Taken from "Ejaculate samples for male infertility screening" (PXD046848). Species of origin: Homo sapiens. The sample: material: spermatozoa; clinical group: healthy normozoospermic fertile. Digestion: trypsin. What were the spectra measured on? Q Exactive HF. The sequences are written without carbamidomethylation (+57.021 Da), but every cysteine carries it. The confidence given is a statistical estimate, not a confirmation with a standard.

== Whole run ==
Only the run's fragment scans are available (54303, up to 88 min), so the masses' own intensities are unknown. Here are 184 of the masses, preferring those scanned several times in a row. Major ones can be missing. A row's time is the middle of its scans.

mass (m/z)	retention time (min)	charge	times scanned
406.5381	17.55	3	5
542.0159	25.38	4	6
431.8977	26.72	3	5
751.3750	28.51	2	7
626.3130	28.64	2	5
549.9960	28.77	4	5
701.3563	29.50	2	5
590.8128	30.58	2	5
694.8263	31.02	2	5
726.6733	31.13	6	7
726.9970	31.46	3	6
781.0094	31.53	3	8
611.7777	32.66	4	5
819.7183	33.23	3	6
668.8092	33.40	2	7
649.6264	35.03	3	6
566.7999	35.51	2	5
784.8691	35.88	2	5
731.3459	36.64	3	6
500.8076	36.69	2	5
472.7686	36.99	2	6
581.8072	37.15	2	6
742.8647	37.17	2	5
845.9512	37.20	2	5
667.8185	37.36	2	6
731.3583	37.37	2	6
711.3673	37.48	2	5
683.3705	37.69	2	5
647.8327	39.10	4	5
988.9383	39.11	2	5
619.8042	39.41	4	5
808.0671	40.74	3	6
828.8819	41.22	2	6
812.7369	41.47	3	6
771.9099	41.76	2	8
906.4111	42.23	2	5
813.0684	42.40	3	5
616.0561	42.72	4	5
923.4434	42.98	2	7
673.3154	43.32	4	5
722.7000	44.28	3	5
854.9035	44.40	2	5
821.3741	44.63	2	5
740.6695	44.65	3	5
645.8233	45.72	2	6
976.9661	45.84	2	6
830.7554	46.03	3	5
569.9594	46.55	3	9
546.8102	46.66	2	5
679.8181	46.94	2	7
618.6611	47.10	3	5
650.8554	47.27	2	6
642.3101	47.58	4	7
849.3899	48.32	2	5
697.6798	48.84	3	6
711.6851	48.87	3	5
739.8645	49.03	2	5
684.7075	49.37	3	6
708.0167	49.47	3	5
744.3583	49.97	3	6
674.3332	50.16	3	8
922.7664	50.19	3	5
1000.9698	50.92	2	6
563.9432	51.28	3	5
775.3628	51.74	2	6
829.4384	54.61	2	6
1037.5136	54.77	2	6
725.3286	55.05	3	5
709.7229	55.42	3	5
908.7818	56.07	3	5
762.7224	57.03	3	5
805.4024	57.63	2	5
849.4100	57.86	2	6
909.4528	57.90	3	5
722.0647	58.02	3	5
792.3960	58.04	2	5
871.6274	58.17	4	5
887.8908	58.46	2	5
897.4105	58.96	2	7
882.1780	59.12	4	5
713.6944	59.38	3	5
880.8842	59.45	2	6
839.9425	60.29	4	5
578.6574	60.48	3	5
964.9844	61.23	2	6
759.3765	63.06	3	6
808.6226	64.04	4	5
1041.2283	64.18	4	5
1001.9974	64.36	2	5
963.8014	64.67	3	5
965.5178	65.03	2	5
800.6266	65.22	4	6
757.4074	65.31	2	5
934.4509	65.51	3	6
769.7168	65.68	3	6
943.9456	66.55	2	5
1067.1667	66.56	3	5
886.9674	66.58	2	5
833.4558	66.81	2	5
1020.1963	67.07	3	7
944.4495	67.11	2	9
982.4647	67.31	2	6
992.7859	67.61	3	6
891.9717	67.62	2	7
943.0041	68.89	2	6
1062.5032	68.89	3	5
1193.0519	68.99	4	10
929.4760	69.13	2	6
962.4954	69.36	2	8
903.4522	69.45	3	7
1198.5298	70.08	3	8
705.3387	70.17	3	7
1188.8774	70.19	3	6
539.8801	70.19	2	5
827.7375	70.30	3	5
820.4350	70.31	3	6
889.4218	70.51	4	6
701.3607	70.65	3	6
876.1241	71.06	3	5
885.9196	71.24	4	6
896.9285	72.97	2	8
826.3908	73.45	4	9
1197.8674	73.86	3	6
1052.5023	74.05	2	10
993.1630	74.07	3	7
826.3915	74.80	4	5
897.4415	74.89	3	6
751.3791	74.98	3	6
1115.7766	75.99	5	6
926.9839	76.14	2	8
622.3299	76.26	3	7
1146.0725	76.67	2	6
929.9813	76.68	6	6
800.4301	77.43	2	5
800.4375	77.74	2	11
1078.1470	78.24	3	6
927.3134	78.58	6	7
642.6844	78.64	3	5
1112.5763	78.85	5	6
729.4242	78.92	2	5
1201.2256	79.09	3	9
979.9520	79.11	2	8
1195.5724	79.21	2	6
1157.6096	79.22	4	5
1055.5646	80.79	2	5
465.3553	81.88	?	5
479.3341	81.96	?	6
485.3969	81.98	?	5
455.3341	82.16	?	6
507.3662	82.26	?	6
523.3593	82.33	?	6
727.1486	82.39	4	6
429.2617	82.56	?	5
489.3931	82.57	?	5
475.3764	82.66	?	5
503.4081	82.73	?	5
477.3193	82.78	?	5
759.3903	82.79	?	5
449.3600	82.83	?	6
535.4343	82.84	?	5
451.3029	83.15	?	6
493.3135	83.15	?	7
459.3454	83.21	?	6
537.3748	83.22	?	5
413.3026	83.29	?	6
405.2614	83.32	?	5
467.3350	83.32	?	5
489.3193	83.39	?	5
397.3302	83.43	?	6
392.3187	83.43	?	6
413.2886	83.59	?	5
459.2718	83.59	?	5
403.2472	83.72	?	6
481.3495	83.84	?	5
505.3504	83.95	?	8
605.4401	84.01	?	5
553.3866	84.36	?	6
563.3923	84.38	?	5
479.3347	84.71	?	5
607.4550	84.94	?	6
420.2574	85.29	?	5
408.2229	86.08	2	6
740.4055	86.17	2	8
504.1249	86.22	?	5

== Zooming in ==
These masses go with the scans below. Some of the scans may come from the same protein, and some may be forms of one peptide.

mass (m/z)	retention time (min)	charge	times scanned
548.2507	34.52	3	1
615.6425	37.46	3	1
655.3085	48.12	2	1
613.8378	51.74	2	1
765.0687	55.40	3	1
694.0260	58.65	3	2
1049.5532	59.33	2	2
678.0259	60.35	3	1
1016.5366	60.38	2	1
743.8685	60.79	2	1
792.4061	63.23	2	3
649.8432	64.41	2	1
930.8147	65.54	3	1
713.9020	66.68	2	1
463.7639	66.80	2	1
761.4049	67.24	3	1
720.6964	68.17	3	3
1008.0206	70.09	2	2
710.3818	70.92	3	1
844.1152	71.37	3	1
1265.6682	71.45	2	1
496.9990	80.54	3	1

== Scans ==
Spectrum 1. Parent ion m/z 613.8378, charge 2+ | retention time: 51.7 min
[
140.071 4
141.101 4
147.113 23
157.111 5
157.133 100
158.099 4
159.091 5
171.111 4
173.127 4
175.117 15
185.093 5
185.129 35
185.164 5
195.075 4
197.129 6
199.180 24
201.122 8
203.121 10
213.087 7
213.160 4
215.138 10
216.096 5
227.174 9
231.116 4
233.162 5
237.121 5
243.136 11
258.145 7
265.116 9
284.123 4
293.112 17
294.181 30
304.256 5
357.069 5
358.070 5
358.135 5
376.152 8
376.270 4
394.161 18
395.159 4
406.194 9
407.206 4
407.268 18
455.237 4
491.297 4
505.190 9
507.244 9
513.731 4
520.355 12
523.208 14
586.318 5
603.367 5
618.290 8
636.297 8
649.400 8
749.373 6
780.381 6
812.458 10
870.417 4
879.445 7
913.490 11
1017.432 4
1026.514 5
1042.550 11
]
What each peak is: 147.113 y1; 294.181 y2; 407.268 y3; 520.355 y4; 649.400 y5; 812.458 y6; 913.490 y7; 1042.550 y8; 185.129 b2; 157.133 a2; 215.138 int(LE-CO); 243.136 int(LE); 293.112 int(YE); 376.152 int(ETY-H2O); 394.161 int(ETY); 507.244 int(LETY); 523.208 int(ETYE)
Best match: ALETYEIIFK (99%)
Protein: Protein DOP1B (DOP1B, Q9Y3R5) (or a close relative)

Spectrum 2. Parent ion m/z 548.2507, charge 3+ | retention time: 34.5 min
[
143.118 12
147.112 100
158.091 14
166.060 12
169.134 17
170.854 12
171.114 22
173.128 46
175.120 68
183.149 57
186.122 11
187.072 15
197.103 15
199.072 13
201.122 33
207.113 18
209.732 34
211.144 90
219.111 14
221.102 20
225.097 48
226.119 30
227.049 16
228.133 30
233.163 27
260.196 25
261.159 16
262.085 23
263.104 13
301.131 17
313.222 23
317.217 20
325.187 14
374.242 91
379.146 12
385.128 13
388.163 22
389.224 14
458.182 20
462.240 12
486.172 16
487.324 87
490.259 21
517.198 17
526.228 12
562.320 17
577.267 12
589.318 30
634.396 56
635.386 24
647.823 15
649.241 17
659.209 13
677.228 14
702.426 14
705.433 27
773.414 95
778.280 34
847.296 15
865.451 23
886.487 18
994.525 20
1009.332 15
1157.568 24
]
What each peak is: 147.112 y1; 260.196 y2; 317.217 y3; 374.242 y4; 487.324 y5; 634.396 y6; 705.433 y7; 865.451 y8; 1157.568 y10; 647.823 y11++; 262.085 b2; 486.172 b4; 649.241 b5; 778.280 b6; 1009.332 b8; 458.182 a4; 228.133 int(LGG); 385.128 int(CSH); 388.163 int(SHY)
Best match: TCSHYECAFLGGLK (99%)
Protein: Ecto-ADP-ribosyltransferase 3 (ART3, Q13508)

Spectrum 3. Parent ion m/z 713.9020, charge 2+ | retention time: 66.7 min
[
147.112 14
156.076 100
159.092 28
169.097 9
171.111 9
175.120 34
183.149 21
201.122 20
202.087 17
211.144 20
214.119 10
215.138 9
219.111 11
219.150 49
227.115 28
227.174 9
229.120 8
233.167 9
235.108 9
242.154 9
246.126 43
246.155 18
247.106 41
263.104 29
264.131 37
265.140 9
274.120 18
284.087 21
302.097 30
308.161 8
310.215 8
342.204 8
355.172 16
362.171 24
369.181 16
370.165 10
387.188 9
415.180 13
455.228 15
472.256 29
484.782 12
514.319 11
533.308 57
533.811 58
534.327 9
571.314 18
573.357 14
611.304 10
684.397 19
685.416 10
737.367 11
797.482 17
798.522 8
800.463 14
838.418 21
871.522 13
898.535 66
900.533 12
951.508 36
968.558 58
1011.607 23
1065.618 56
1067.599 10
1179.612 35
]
What each peak is: 175.120 y1; 573.357 y4; 800.463 y6; 871.522 y7; 968.558 y8; 484.782 y8++; 1065.618 y9; 533.308 y9++; 263.104 b2; 362.171 b3; 235.108 a2; 159.092 imm(W); 533.811 y9++ 13C
Best match: FDVPPANLVLWR (85%); else EGDLITLLVPEAR with an M+1 precursor (5%)
More than one sequence is compatible with the scan.
Protein: Ciliary microtubule inner protein 3 (CIMIP3, X6R8D5)

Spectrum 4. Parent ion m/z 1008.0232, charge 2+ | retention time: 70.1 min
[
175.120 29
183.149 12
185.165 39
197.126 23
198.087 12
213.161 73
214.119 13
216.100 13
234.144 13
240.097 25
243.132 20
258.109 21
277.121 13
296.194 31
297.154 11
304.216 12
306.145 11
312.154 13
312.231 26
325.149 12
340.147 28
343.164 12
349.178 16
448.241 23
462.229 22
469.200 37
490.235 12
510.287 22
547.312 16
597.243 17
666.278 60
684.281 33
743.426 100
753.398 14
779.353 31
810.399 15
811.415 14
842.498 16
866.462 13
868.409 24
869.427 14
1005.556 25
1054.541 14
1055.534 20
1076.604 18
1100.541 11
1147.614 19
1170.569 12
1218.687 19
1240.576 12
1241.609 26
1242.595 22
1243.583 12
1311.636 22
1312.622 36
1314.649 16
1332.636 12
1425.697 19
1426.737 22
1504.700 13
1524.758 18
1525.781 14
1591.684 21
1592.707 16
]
What each peak is: 234.144 y2; 349.178 y3; 448.241 y4; 547.312 y5; 743.426 y7; 842.498 y8; 1005.556 y9; 1076.604 y10; 1147.614 y11; 1218.687 y12; 340.147 b3; 469.200 b4; 597.243 b5; 684.281 b6; 868.409 b8; 666.278 b6-H2O; 779.353 b7-H2O; 312.154 a3; 214.119 int(AAA); 296.194 int(VPV); 306.145 int(AAY)
Best match: (pyro)-QDLEQSLAAAYVPVVVDSK (99%)
Protein: Ciliary microtubule inner protein 3 (CIMIP3, X6R8D5)

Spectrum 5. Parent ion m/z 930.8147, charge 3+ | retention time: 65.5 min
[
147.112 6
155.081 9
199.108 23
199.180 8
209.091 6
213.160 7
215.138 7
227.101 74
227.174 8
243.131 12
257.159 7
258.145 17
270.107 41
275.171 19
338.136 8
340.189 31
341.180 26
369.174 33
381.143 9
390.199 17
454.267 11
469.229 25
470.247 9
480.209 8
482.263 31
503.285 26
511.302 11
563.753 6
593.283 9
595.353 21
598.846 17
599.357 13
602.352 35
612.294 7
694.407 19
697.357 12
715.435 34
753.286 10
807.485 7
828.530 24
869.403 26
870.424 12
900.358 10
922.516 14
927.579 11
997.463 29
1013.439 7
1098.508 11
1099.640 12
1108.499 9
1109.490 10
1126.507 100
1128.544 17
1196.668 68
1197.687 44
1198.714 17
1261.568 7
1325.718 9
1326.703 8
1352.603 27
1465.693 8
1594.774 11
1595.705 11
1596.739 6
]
What each peak is: 147.112 y1; 275.171 y2; 390.199 y3; 503.285 y4; 602.352 y5; 715.435 y6; 828.530 y7; 927.579 y8; 1099.640 y10; 1196.668 y11; 598.846 y11++; 1325.718 y12; 227.174 b2; 511.302 b4; 697.357 b6; 869.403 b8; 997.463 b9; 1126.507 b10; 563.753 b10++; 612.294 b11++; 1352.603 b12; 1465.693 b13; 257.159 y2-H2O; 258.145 y2-NH3; 1108.499 b10-H2O; 1109.490 b10-NH3; 199.180 a2; 155.081 int(PG); 199.108 int(EP-CO); 209.091 int(EP-H2O); 213.160 int(VI); 215.138 int(EL-CO); 227.101 int(EP); 243.131 int(EL); 270.107 int(PGD); 369.174 int(PGDV); 469.229 int(EPEL)
Best match: ILFHGEGDQEPELEPGDVIIVLDQK (99%)
Protein: DnaJ homolog subfamily A member 4 (DNAJA4, Q8WW22)

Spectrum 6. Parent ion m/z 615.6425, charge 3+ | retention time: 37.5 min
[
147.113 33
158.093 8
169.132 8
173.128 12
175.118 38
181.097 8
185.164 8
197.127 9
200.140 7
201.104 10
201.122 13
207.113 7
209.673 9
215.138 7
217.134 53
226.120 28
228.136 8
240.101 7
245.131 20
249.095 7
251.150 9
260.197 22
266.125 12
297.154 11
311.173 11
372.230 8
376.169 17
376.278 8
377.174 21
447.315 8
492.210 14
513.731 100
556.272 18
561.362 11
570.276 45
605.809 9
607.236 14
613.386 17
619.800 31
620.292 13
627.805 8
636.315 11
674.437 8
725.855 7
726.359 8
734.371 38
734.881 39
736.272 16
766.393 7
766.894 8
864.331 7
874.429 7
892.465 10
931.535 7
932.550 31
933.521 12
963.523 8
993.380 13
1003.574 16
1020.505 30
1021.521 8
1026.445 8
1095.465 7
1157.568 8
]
What each peak is: none made
Best match: unknown
Several fragments fit a peptide of similar m/z: HQHGSHGGLDIVIIEQEDDSDR (4+), giving 175.118 y1; 266.125 b2; 607.236 y5; 736.272 y6; 864.331 y7; 993.380 y8; 1026.445 b10

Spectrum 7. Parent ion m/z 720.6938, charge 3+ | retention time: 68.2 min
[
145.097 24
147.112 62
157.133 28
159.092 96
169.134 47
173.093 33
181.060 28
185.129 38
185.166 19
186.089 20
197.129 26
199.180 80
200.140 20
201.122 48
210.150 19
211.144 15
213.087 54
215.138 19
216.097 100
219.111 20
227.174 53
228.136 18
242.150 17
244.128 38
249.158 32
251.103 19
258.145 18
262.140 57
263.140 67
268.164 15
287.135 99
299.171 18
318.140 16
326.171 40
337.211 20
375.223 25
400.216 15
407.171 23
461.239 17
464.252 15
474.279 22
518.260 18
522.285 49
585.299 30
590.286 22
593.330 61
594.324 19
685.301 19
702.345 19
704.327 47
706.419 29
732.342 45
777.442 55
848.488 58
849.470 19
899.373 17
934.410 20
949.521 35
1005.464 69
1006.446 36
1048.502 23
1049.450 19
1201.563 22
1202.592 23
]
What each peak is: 147.112 y1; 262.140 y2; 375.223 y3; 522.285 y4; 593.330 y5; 706.419 y6; 777.442 y7; 848.488 y8; 949.521 y9; 216.097 b2; 287.135 b3; 400.216 b4; 585.299 b6; 244.128 y2-H2O; 299.171 int(ALN)
Best match: SQALNAFGSGDYTAAIAFLDK (99%)
Protein: DnaJ homolog subfamily C member 3 (DNAJC3, Q13217)

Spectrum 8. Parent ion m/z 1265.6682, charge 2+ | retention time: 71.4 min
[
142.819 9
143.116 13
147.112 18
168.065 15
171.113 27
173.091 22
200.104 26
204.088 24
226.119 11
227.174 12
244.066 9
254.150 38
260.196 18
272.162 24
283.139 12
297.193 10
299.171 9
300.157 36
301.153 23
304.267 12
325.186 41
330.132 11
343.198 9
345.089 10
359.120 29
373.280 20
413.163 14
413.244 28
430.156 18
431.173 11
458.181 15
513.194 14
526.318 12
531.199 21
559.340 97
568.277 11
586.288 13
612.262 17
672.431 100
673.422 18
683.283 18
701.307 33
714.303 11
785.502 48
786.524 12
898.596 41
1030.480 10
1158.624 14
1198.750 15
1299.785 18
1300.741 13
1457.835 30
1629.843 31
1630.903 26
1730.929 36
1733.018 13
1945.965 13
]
What each peak is: 147.112 y1; 260.196 y2; 373.280 y3; 559.340 y5; 672.431 y6; 785.502 y7; 898.596 y8; 1198.750 y11; 1299.785 y12; 1457.835 y14; 1730.929 y17; 171.113 b2; 272.162 b3; 343.198 b4; 586.288 b6; 701.307 b7; 254.150 b3-H2O; 325.186 b4-H2O; 568.277 b6-H2O; 143.116 a2; 173.091 int(AT); 200.104 int(AQ); 227.174 int(LI); 283.139 int(TAQ-H2O); 300.157 int(IGE); 301.153 int(TAQ); 359.120 int(QDD); 430.156 int(AQDD); 431.173 int(DDVT)
Best match: VATAQDDVTGDGTTSNVLIIGELLK (99%)
Protein: T-complex protein 1 subunit zeta-2 (CCT6B, Q92526)

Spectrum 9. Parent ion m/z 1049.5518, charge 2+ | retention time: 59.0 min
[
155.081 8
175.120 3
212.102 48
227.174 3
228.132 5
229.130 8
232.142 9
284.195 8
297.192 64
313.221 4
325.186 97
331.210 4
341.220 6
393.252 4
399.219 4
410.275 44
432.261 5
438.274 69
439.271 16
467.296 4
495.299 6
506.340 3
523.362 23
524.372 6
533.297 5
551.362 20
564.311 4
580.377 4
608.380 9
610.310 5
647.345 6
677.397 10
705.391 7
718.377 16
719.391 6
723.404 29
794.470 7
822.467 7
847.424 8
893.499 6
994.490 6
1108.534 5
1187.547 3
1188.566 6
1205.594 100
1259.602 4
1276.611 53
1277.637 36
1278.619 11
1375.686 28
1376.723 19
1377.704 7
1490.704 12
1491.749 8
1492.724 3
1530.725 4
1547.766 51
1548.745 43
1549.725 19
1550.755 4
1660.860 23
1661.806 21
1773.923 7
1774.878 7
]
What each peak is: 175.120 y1; 232.142 y2; 331.210 y3; 432.261 y4; 533.297 y5; 647.345 y6; 718.377 y7; 847.424 y8; 994.490 y9; 1108.534 y10; 1205.594 y11; 1276.611 y12; 1375.686 y13; 1490.704 y14; 1547.766 y15; 1660.860 y16; 1773.923 y17; 155.081 b2; 212.102 b3; 325.186 b4; 438.274 b5; 551.362 b6; 608.380 b7; 723.404 b8; 822.467 b9; 893.499 b10; 1188.566 y11-NH3; 1259.602 y12-NH3; 1530.725 y15-NH3; 705.391 b8-H2O; 1548.745 b16-NH3; 297.192 a4; 410.275 a5; 523.362 a6; 580.377 a7; 794.470 a9; 227.174 int(LL); 228.132 int(GGL); 284.195 int(GLL)
Best match: PGGLLLGDVAPNFEANTTVGR (99%)
Protein: Peroxiredoxin-6 (PRDX6, P30041)

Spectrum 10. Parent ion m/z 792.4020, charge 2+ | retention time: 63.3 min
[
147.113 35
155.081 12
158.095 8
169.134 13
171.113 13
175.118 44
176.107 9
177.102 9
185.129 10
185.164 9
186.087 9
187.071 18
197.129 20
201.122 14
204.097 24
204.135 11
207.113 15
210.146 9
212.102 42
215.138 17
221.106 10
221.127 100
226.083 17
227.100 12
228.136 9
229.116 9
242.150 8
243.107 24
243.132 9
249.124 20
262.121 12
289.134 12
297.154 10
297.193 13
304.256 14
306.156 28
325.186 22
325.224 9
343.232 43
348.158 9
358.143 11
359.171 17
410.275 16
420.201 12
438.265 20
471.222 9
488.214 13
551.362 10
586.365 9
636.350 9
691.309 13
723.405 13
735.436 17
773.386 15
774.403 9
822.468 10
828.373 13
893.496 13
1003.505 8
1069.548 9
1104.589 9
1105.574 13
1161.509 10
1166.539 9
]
Compared with scan 9, this peptide measures about 514.30 Da lighter. The peaks in common include that scan's b2, b3, b4, b5, b6, b8, b9 and b10. Shifted by that mass: scan 9's y11 to 691.309 (y6 here).
What each peak is: 204.097 y2; 691.309 y6; 155.081 b2; 212.102 b3; 325.186 b4; 438.265 b5; 551.362 b6; 723.405 b8; 822.468 b9; 893.496 b10; 1104.589 b12; 186.087 y2-H2O; 187.071 y2-NH3; 297.193 a4; 410.275 a5; 359.171 int(PNF); 488.214 int(PNFE)
Best match: PGGLLLGDVAPNFEAN (99%)
Protein: Peroxiredoxin-6 (PRDX6, P30041)

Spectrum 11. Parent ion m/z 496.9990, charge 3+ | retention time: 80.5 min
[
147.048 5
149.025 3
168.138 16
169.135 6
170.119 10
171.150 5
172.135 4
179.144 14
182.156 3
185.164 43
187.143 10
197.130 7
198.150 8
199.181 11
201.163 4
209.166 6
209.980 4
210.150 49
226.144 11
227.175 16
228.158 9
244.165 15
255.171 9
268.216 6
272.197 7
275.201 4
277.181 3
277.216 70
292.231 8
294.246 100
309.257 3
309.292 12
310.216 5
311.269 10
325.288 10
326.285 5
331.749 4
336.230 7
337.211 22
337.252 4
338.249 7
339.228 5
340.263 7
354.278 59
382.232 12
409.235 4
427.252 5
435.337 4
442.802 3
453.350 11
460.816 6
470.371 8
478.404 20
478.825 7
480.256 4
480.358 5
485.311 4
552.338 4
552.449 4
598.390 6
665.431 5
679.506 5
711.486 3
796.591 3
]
What each peak is: 244.165 y2; 485.311 y4; 598.390 y5; 227.175 b2; 552.338 b5; 665.431 b6; 460.816 y8-NH3++; 209.166 b2-H2O; 199.181 a2
Best match: ILEPVLLLLLQPK (90%)
Protein: Protein DOP1B (DOP1B, Q9Y3R5)

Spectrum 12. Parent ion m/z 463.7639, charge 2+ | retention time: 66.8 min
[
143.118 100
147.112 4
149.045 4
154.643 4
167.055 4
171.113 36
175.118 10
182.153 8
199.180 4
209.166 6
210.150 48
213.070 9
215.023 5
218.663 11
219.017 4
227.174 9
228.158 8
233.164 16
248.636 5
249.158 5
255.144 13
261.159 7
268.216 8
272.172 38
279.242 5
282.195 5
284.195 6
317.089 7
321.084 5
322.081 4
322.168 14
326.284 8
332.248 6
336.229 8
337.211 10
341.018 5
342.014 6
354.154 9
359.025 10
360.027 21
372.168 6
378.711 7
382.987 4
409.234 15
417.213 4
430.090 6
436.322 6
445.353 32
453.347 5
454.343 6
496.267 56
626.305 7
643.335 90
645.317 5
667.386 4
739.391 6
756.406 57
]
What each peak is: 175.118 y1; 272.172 y2; 409.234 y3; 496.267 y4; 248.636 y4++; 643.335 y5; 322.168 y5++; 756.406 y6; 378.711 y6++; 171.113 b2; 284.195 b3; 255.144 y2-NH3; 626.305 y5-NH3; 739.391 y6-NH3; 143.118 a2; 199.180 int(IL-CO); 227.174 int(IL); 233.164 int(LF-CO); 261.159 int(LF); 354.154 int(FSH-H2O); 372.168 int(FSH)
Best match: GILFSHPR (99%)
Protein: Peroxiredoxin-6 (PRDX6, P30041)

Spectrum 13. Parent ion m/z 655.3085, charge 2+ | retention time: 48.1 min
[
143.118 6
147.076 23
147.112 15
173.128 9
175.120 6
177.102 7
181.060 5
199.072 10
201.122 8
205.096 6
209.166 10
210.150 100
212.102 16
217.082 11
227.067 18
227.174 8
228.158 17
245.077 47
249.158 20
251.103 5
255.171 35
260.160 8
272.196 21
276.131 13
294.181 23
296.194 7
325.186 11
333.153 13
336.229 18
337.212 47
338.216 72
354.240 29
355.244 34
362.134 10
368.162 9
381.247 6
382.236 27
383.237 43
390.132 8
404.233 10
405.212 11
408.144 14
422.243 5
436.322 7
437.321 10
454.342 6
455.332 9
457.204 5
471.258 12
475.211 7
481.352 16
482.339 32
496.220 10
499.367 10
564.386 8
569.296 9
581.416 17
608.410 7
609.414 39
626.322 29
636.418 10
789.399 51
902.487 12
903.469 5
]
What each peak is: 147.112 y1; 294.181 y2; 422.243 y3; 626.322 y5; 789.399 y6; 902.487 y7; 245.077 b2; 408.144 b3; 404.233 y3-H2O; 405.212 y3-NH3; 227.067 b2-H2O; 390.132 b3-H2O; 217.082 a2; 368.162 int(YGF); 496.220 int(YGFQ)
Best match: EDYIYGFQFK (99%)
Protein: Ecto-ADP-ribosyltransferase 3 (ART3, Q13508)

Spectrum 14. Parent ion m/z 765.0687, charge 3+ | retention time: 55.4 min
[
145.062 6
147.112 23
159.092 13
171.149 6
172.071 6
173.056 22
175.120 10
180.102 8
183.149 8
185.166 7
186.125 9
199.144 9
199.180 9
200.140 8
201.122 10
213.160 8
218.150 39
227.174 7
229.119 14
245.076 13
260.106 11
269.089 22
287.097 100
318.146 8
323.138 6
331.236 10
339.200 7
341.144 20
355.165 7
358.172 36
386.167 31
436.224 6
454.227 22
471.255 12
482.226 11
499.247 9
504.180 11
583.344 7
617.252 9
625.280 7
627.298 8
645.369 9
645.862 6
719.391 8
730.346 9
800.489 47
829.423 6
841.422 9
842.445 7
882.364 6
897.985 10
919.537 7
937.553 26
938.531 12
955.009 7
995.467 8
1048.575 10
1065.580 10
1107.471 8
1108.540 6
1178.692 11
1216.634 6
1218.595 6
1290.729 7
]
What each peak is: 147.112 y1; 218.150 y2; 331.236 y3; 800.489 y8; 937.553 y9; 1178.692 y11; 719.391 y13++; 841.422 y15++; 897.985 y16++; 173.056 b2; 287.097 b3; 386.167 b4; 499.247 b5; 200.140 y2-H2O; 201.122 y2-NH3; 919.537 y9-H2O; 1048.575 y10-NH3; 645.369 y12-NH3++; 269.089 b3-H2O; 482.226 b5-NH3; 145.062 a2; 358.172 a4; 471.255 a5; 172.071 int(GN); 185.166 int(VL-CO); 199.180 int(LL-CO); 213.160 int(VL); 227.174 int(LL); 229.119 int(LD); 245.076 int(DE); 260.106 int(MQ); 504.180 int(DEMQ); 583.344 int(PTASLI)
Best match: DGNVLLDEMQIQHPTASLIAK (99%)
Protein: T-complex protein 1 subunit zeta-2 (CCT6B, Q92526)

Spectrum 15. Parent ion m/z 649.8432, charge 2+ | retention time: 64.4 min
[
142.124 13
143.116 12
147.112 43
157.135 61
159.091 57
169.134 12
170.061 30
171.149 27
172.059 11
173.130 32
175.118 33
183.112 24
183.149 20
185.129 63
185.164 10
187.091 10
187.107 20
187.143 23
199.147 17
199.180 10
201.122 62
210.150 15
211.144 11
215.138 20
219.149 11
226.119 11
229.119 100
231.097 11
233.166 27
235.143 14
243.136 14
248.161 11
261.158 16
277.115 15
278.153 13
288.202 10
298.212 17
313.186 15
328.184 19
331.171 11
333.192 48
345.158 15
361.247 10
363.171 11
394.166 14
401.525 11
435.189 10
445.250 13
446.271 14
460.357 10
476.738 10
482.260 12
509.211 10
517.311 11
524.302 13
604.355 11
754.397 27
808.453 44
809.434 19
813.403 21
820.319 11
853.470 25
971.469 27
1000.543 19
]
What each peak is: 147.112 y1; 333.192 y2; 446.271 y3; 517.311 y4; 604.355 y5; 229.119 b2; 328.184 b3; 201.122 a2; 435.189 int(DVYG); 159.091 imm(W)
Best match: IDVYGFSALWK (99%)
Protein: Peflin (PEF1, Q9UBV8)

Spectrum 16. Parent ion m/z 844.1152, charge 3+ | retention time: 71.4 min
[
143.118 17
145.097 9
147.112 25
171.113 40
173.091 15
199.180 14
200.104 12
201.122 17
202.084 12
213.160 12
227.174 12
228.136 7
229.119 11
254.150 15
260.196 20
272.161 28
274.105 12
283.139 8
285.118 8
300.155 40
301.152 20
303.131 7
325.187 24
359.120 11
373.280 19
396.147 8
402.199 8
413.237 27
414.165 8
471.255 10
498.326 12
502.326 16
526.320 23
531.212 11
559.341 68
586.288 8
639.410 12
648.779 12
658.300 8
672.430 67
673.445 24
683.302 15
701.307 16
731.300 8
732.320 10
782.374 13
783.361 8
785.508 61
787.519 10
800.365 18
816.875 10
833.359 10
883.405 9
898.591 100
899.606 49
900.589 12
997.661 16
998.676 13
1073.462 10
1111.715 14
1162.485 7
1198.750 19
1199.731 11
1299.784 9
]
Same neutral mass as scan 8, in a different charge state and at about the same time. Recurring here: that scan's y2, y3, y5, y6, y7, y8, y11 and y12.
What each peak is: 147.112 y1; 260.196 y2; 373.280 y3; 502.326 y4; 559.341 y5; 672.430 y6; 785.508 y7; 898.591 y8; 997.661 y9; 1111.715 y10; 1198.750 y11; 1299.784 y12; 171.113 b2; 272.161 b3; 471.255 b5; 586.288 b6; 701.307 b7; 800.365 b8; 1073.462 b11; 254.150 b3-H2O; 325.187 b4-H2O; 683.302 b7-H2O; 782.374 b8-H2O; 783.361 b8-NH3; 883.405 b9-H2O; 143.118 a2; 145.097 int(AT-CO); 173.091 int(AT); 199.180 int(LI-CO); 200.104 int(AQ); 201.122 int(VT); 213.160 int(VL); 227.174 int(LI); 274.105 int(TGD); 285.118 int(TSN-H2O); 300.155 int(IGE); 303.131 int(TSN); 359.120 int(QDD); 402.199 int(TSNV); 413.237 int(IIGE)
Best match: VATAQDDVTGDGTTSNVLIIGELLK (99%)
Protein: T-complex protein 1 subunit zeta-2 (CCT6B, Q92526)

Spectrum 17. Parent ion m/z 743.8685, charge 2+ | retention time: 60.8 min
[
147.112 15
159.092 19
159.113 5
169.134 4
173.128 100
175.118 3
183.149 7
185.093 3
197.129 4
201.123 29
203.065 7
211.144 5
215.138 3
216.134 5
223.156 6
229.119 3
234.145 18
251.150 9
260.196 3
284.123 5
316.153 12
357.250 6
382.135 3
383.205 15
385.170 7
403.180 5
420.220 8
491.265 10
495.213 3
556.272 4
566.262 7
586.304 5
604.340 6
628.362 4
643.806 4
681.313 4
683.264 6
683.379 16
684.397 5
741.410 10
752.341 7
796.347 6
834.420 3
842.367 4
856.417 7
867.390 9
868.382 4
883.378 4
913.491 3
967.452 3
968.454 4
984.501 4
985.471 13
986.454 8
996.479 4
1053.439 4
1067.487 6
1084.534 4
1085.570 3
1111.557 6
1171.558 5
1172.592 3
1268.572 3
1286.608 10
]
What each peak is: 147.112 y1; 234.145 y2; 420.220 y3; 491.265 y4; 604.340 y5; 741.410 y6; 856.417 y7; 985.471 y8; 1084.534 y9; 1171.558 y10; 1286.608 y11; 643.806 y11++; 201.123 b2; 316.153 b3; 403.180 b4; 883.378 b8; 996.479 b9; 1067.487 b10; 216.134 y2-H2O; 967.452 y8-H2O; 968.454 y8-NH3; 1268.572 y11-H2O; 385.170 b4-H2O; 173.128 a2; 203.065 int(DS); 223.156 int(HL-CO); 229.119 int(ID); 251.150 int(HL); 382.135 int(EDH); 159.092 imm(W)
Best match: SIDSVEDHLAWSK (99%)
Protein: Peroxiredoxin-6 (PRDX6, P30041)

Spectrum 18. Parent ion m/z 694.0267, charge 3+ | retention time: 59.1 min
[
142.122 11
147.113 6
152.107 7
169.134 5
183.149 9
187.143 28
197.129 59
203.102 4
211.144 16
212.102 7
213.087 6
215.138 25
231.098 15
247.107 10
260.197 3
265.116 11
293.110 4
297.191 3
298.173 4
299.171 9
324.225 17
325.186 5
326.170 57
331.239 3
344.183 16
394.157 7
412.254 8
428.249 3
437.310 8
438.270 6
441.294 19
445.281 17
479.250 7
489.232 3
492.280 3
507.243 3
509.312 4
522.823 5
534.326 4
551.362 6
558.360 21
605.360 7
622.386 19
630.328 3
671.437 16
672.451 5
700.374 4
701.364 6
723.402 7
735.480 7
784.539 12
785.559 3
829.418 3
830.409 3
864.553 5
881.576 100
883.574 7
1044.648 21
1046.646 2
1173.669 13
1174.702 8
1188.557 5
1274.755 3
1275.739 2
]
What each peak is: 700.374 y7; 829.418 y8; 212.102 b3; 325.186 b4; 438.270 b5; 723.402 b8; 297.191 a4
Best match: PGGLLLGDVAPNFEANT(-h2o)TVGR (10%); else PGGLLLGDVAPNFEANTT(-h2o)VGR (10%); else PGGLLLGDVAPNFE(-h2o)ANTTVGR (10%)
Same sequence; the site is what is uncertain.
Protein: Peroxiredoxin-6 (PRDX6, P30041), if the peptide is right

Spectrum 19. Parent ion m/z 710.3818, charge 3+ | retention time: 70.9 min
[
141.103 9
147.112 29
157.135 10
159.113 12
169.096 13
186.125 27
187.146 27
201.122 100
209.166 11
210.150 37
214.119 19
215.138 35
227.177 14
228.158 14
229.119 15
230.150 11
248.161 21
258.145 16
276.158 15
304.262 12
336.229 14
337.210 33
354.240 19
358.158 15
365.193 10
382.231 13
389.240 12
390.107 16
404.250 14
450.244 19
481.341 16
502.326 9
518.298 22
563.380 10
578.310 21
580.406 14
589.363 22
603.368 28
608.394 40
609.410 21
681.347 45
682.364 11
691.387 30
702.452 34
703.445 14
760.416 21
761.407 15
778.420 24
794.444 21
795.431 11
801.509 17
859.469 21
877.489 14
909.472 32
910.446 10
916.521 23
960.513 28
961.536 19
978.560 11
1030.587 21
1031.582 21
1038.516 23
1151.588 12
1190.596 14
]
What each peak is: 147.112 y1; 248.161 y2; 404.250 y4; 518.298 y5; 681.347 y6; 794.444 y7; 909.472 y8; 1038.516 y9; 1151.588 y10; 214.119 b2; 450.244 b4; 578.310 b5; 691.387 b6; 778.420 b7; 877.489 b8; 230.150 y2-H2O; 760.416 b7-H2O; 761.407 b7-NH3; 859.469 b8-H2O; 960.513 b9-H2O; 186.125 a2; 258.145 int(GVT); 365.193 int(VHQ)
Best match: NVVHQLSVTLEDLYNGVTK (99%)
Protein: DnaJ homolog subfamily A member 4 (DNAJA4, Q8WW22)

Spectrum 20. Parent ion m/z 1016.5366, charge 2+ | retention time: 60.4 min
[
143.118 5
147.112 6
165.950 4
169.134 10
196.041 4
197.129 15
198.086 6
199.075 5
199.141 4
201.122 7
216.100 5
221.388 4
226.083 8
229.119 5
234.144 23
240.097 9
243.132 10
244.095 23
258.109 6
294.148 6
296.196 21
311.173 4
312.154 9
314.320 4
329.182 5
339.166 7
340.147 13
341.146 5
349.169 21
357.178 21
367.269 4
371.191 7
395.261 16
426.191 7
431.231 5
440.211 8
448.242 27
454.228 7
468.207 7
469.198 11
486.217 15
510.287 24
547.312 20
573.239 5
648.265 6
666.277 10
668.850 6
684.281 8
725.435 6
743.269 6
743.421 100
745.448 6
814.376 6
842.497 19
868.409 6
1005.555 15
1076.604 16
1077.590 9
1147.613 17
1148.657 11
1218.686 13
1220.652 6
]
Relative to scan 4, this peptide measures about 17.03 Da heavier. Shared peaks include that scan's y4, y5, y7, y8, y9, y10, y11 and y12. Moved by the same mass: that scan's b3 to 357.178, b4 to 486.217.
What each peak is: 147.112 y1; 234.144 y2; 349.169 y3; 448.242 y4; 547.312 y5; 743.421 y7; 842.497 y8; 1005.555 y9; 1076.604 y10; 1147.613 y11; 1218.686 y12; 244.095 b2; 357.178 b3; 486.217 b4; 226.083 b2-H2O; 339.166 b3-H2O; 340.147 b3-NH3; 468.207 b4-H2O; 469.198 b4-NH3; 684.281 b6-NH3; 868.409 b8-NH3; 216.100 a2; 329.182 a3; 169.134 int(VP-CO); 197.129 int(VP); 201.122 int(SL); 229.119 int(DL); 240.097 int(EQ-H2O); 243.132 int(LE); 258.109 int(EQ); 296.196 int(VPV); 371.191 int(LEQ); 431.231 int(AYVP)
Best match: QDLEQSLAAAYVPVVVDSK (99%)
Protein: Ciliary microtubule inner protein 3 (CIMIP3, X6R8D5)

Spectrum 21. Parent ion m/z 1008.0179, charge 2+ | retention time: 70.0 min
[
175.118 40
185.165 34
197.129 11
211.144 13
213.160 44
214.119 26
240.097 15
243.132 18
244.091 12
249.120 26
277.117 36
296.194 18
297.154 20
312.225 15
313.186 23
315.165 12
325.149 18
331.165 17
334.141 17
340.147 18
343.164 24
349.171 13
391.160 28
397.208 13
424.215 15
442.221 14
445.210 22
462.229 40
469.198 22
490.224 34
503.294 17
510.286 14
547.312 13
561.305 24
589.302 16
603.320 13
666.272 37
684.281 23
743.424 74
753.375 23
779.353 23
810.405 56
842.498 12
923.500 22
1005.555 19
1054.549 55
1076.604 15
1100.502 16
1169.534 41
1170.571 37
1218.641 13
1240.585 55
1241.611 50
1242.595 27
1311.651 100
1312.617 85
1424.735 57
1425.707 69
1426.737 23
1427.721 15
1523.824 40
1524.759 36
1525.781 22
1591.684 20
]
The same precursor as scan 4 and at about the same time. Shared peaks include scan 4's b4, b6, y3, y5, y7, y8, y9 and y10.
What each peak is: 349.171 y3; 547.312 y5; 743.424 y7; 842.498 y8; 1005.555 y9; 503.294 y9++; 1076.604 y10; 340.147 b3; 469.198 b4; 684.281 b6; 331.165 y3-H2O; 666.272 b6-H2O; 779.353 b7-H2O
Best match: (pyro)-QDLEQSLAAAYVPVVVDSK (99%)
Protein: Ciliary microtubule inner protein 3 (CIMIP3, X6R8D5)

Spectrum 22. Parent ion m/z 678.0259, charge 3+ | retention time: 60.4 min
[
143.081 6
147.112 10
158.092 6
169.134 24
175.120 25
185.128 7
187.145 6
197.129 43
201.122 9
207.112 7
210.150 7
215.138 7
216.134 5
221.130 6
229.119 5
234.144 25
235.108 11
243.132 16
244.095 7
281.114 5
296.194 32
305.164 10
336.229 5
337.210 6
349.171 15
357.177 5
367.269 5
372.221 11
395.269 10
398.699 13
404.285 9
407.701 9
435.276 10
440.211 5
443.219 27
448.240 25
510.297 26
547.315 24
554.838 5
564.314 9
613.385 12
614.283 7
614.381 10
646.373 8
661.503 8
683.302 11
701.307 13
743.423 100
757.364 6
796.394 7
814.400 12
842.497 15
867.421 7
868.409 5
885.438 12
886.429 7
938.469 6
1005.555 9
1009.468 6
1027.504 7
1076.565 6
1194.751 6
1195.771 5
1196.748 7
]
The same neutral mass as scan 20, in a different charge state and at about the same time. Shared peaks include that scan's y1, y2, y3, y4, y5, y7, y8 and y9.
What each peak is: 147.112 y1; 234.144 y2; 349.171 y3; 448.240 y4; 547.315 y5; 646.373 y6; 743.423 y7; 372.221 y7++; 842.497 y8; 1005.555 y9; 244.095 b2; 357.177 b3; 614.283 b5; 701.307 b6; 814.400 b7; 885.438 b8; 1027.504 b10; 216.134 y2-H2O; 683.302 b6-H2O; 796.394 b7-H2O; 867.421 b8-H2O; 868.409 b8-NH3; 938.469 b9-H2O; 143.081 int(AA); 169.134 int(VP-CO); 185.128 int(LA); 197.129 int(VP); 201.122 int(SL); 207.112 int(AY-CO); 215.138 int(LE-CO); 229.119 int(DL); 235.108 int(AY); 243.132 int(LE); 296.194 int(VPV)
Best match: QDLEQSLAAAYVPVVVDSK (99%)
Protein: Ciliary microtubule inner protein 3 (CIMIP3, X6R8D5)

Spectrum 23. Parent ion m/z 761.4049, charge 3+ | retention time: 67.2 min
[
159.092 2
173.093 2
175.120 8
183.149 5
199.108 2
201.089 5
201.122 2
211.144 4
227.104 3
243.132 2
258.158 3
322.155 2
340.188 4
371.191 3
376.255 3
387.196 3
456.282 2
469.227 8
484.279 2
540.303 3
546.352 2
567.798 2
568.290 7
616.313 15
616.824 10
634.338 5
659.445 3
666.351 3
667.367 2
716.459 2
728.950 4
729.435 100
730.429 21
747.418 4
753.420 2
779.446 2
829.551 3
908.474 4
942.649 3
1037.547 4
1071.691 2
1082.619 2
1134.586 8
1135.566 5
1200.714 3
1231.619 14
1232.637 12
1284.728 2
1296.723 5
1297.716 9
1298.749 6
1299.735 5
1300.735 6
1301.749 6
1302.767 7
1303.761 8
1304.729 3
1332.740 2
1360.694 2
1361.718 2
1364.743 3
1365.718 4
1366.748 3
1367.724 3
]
What each peak is: 175.120 y1; 666.351 y5; 779.446 y6; 908.474 y7; 1037.547 y8; 1134.586 y9; 567.798 y9++; 1231.619 y10; 616.313 y10++; 201.089 b2; 371.191 b4; 484.279 b5; 258.158 y2-H2O; 173.093 a2; 456.282 a5
Best match: AELGIPLEEVPPEEINYLTR (99%)
Protein: Isopentenyl-diphosphate Delta-isomerase 1 (IDI1, Q13907)

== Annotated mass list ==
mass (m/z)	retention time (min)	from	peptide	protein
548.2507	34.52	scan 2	TCSHYECAFLGGLK	ART3
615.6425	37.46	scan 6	unknown	-
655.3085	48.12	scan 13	EDYIYGFQFK	ART3
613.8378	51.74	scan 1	ALETYEIIFK	DOP1B (or a close relative)
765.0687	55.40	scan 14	DGNVLLDEMQIQHPTASLIAK	CCT6B
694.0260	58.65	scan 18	PGGLLLGDVAPNFEANT(-h2o)TVGR (only a guess)	PRDX6, if the peptide is right
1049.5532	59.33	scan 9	PGGLLLGDVAPNFEANTTVGR	PRDX6
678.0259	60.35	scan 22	QDLEQSLAAAYVPVVVDSK	CIMIP3
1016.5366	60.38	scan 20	QDLEQSLAAAYVPVVVDSK	CIMIP3
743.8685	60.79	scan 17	SIDSVEDHLAWSK	PRDX6
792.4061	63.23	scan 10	PGGLLLGDVAPNFEAN	PRDX6
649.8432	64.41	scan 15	IDVYGFSALWK	PEF1
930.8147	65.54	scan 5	ILFHGEGDQEPELEPGDVIIVLDQK	DNAJA4
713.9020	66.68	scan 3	FDVPPANLVLWR	CIMIP3
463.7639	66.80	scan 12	GILFSHPR	PRDX6
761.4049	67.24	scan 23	AELGIPLEEVPPEEINYLTR	IDI1
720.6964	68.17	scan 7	SQALNAFGSGDYTAAIAFLDK	DNAJC3
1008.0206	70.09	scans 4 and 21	(pyro)-QDLEQSLAAAYVPVVVDSK	CIMIP3
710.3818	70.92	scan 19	NVVHQLSVTLEDLYNGVTK	DNAJA4
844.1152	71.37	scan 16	VATAQDDVTGDGTTSNVLIIGELLK	CCT6B
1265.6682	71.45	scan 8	VATAQDDVTGDGTTSNVLIIGELLK	CCT6B
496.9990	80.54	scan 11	ILEPVLLLLLQPK	DOP1B

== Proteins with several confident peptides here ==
- Scans 1 and 11: 2 peptides of Protein DOP1B (DOP1B, Q9Y3R5). These scans cover residues 83-92 and 995-1007 of its 2298 residues. 1 of the peptides could also come from a close relative.
- Scans 2 and 13: 2 peptides of Ecto-ADP-ribosyltransferase 3 (ART3, Q13508). These scans cover residues 127-136 and 250-263 of its 389 residues.
- Scans 3, 4, 20, 21 and 22: 2 peptides of Ciliary microtubule inner protein 3 (CIMIP3, X6R8D5). These scans cover residues 36-54 and 100-111 of its 112 residues.
- Scans 5 and 19: 2 peptides of DnaJ homolog subfamily A member 4 (DNAJA4, Q8WW22). These scans cover residues 107-125 and 223-247 of its 397 residues.
- Scans 8, 14 and 16: 2 peptides of T-complex protein 1 subunit zeta-2 (CCT6B, Q92526). These scans cover residues 59-104 of its 530 residues.
- Scans 9, 10, 12 and 17: 4 peptides of Peroxiredoxin-6 (PRDX6, P30041). These scans cover residues 2-22, 34-41 and 72-84 of its 224 residues. Scan 18 may belong here too.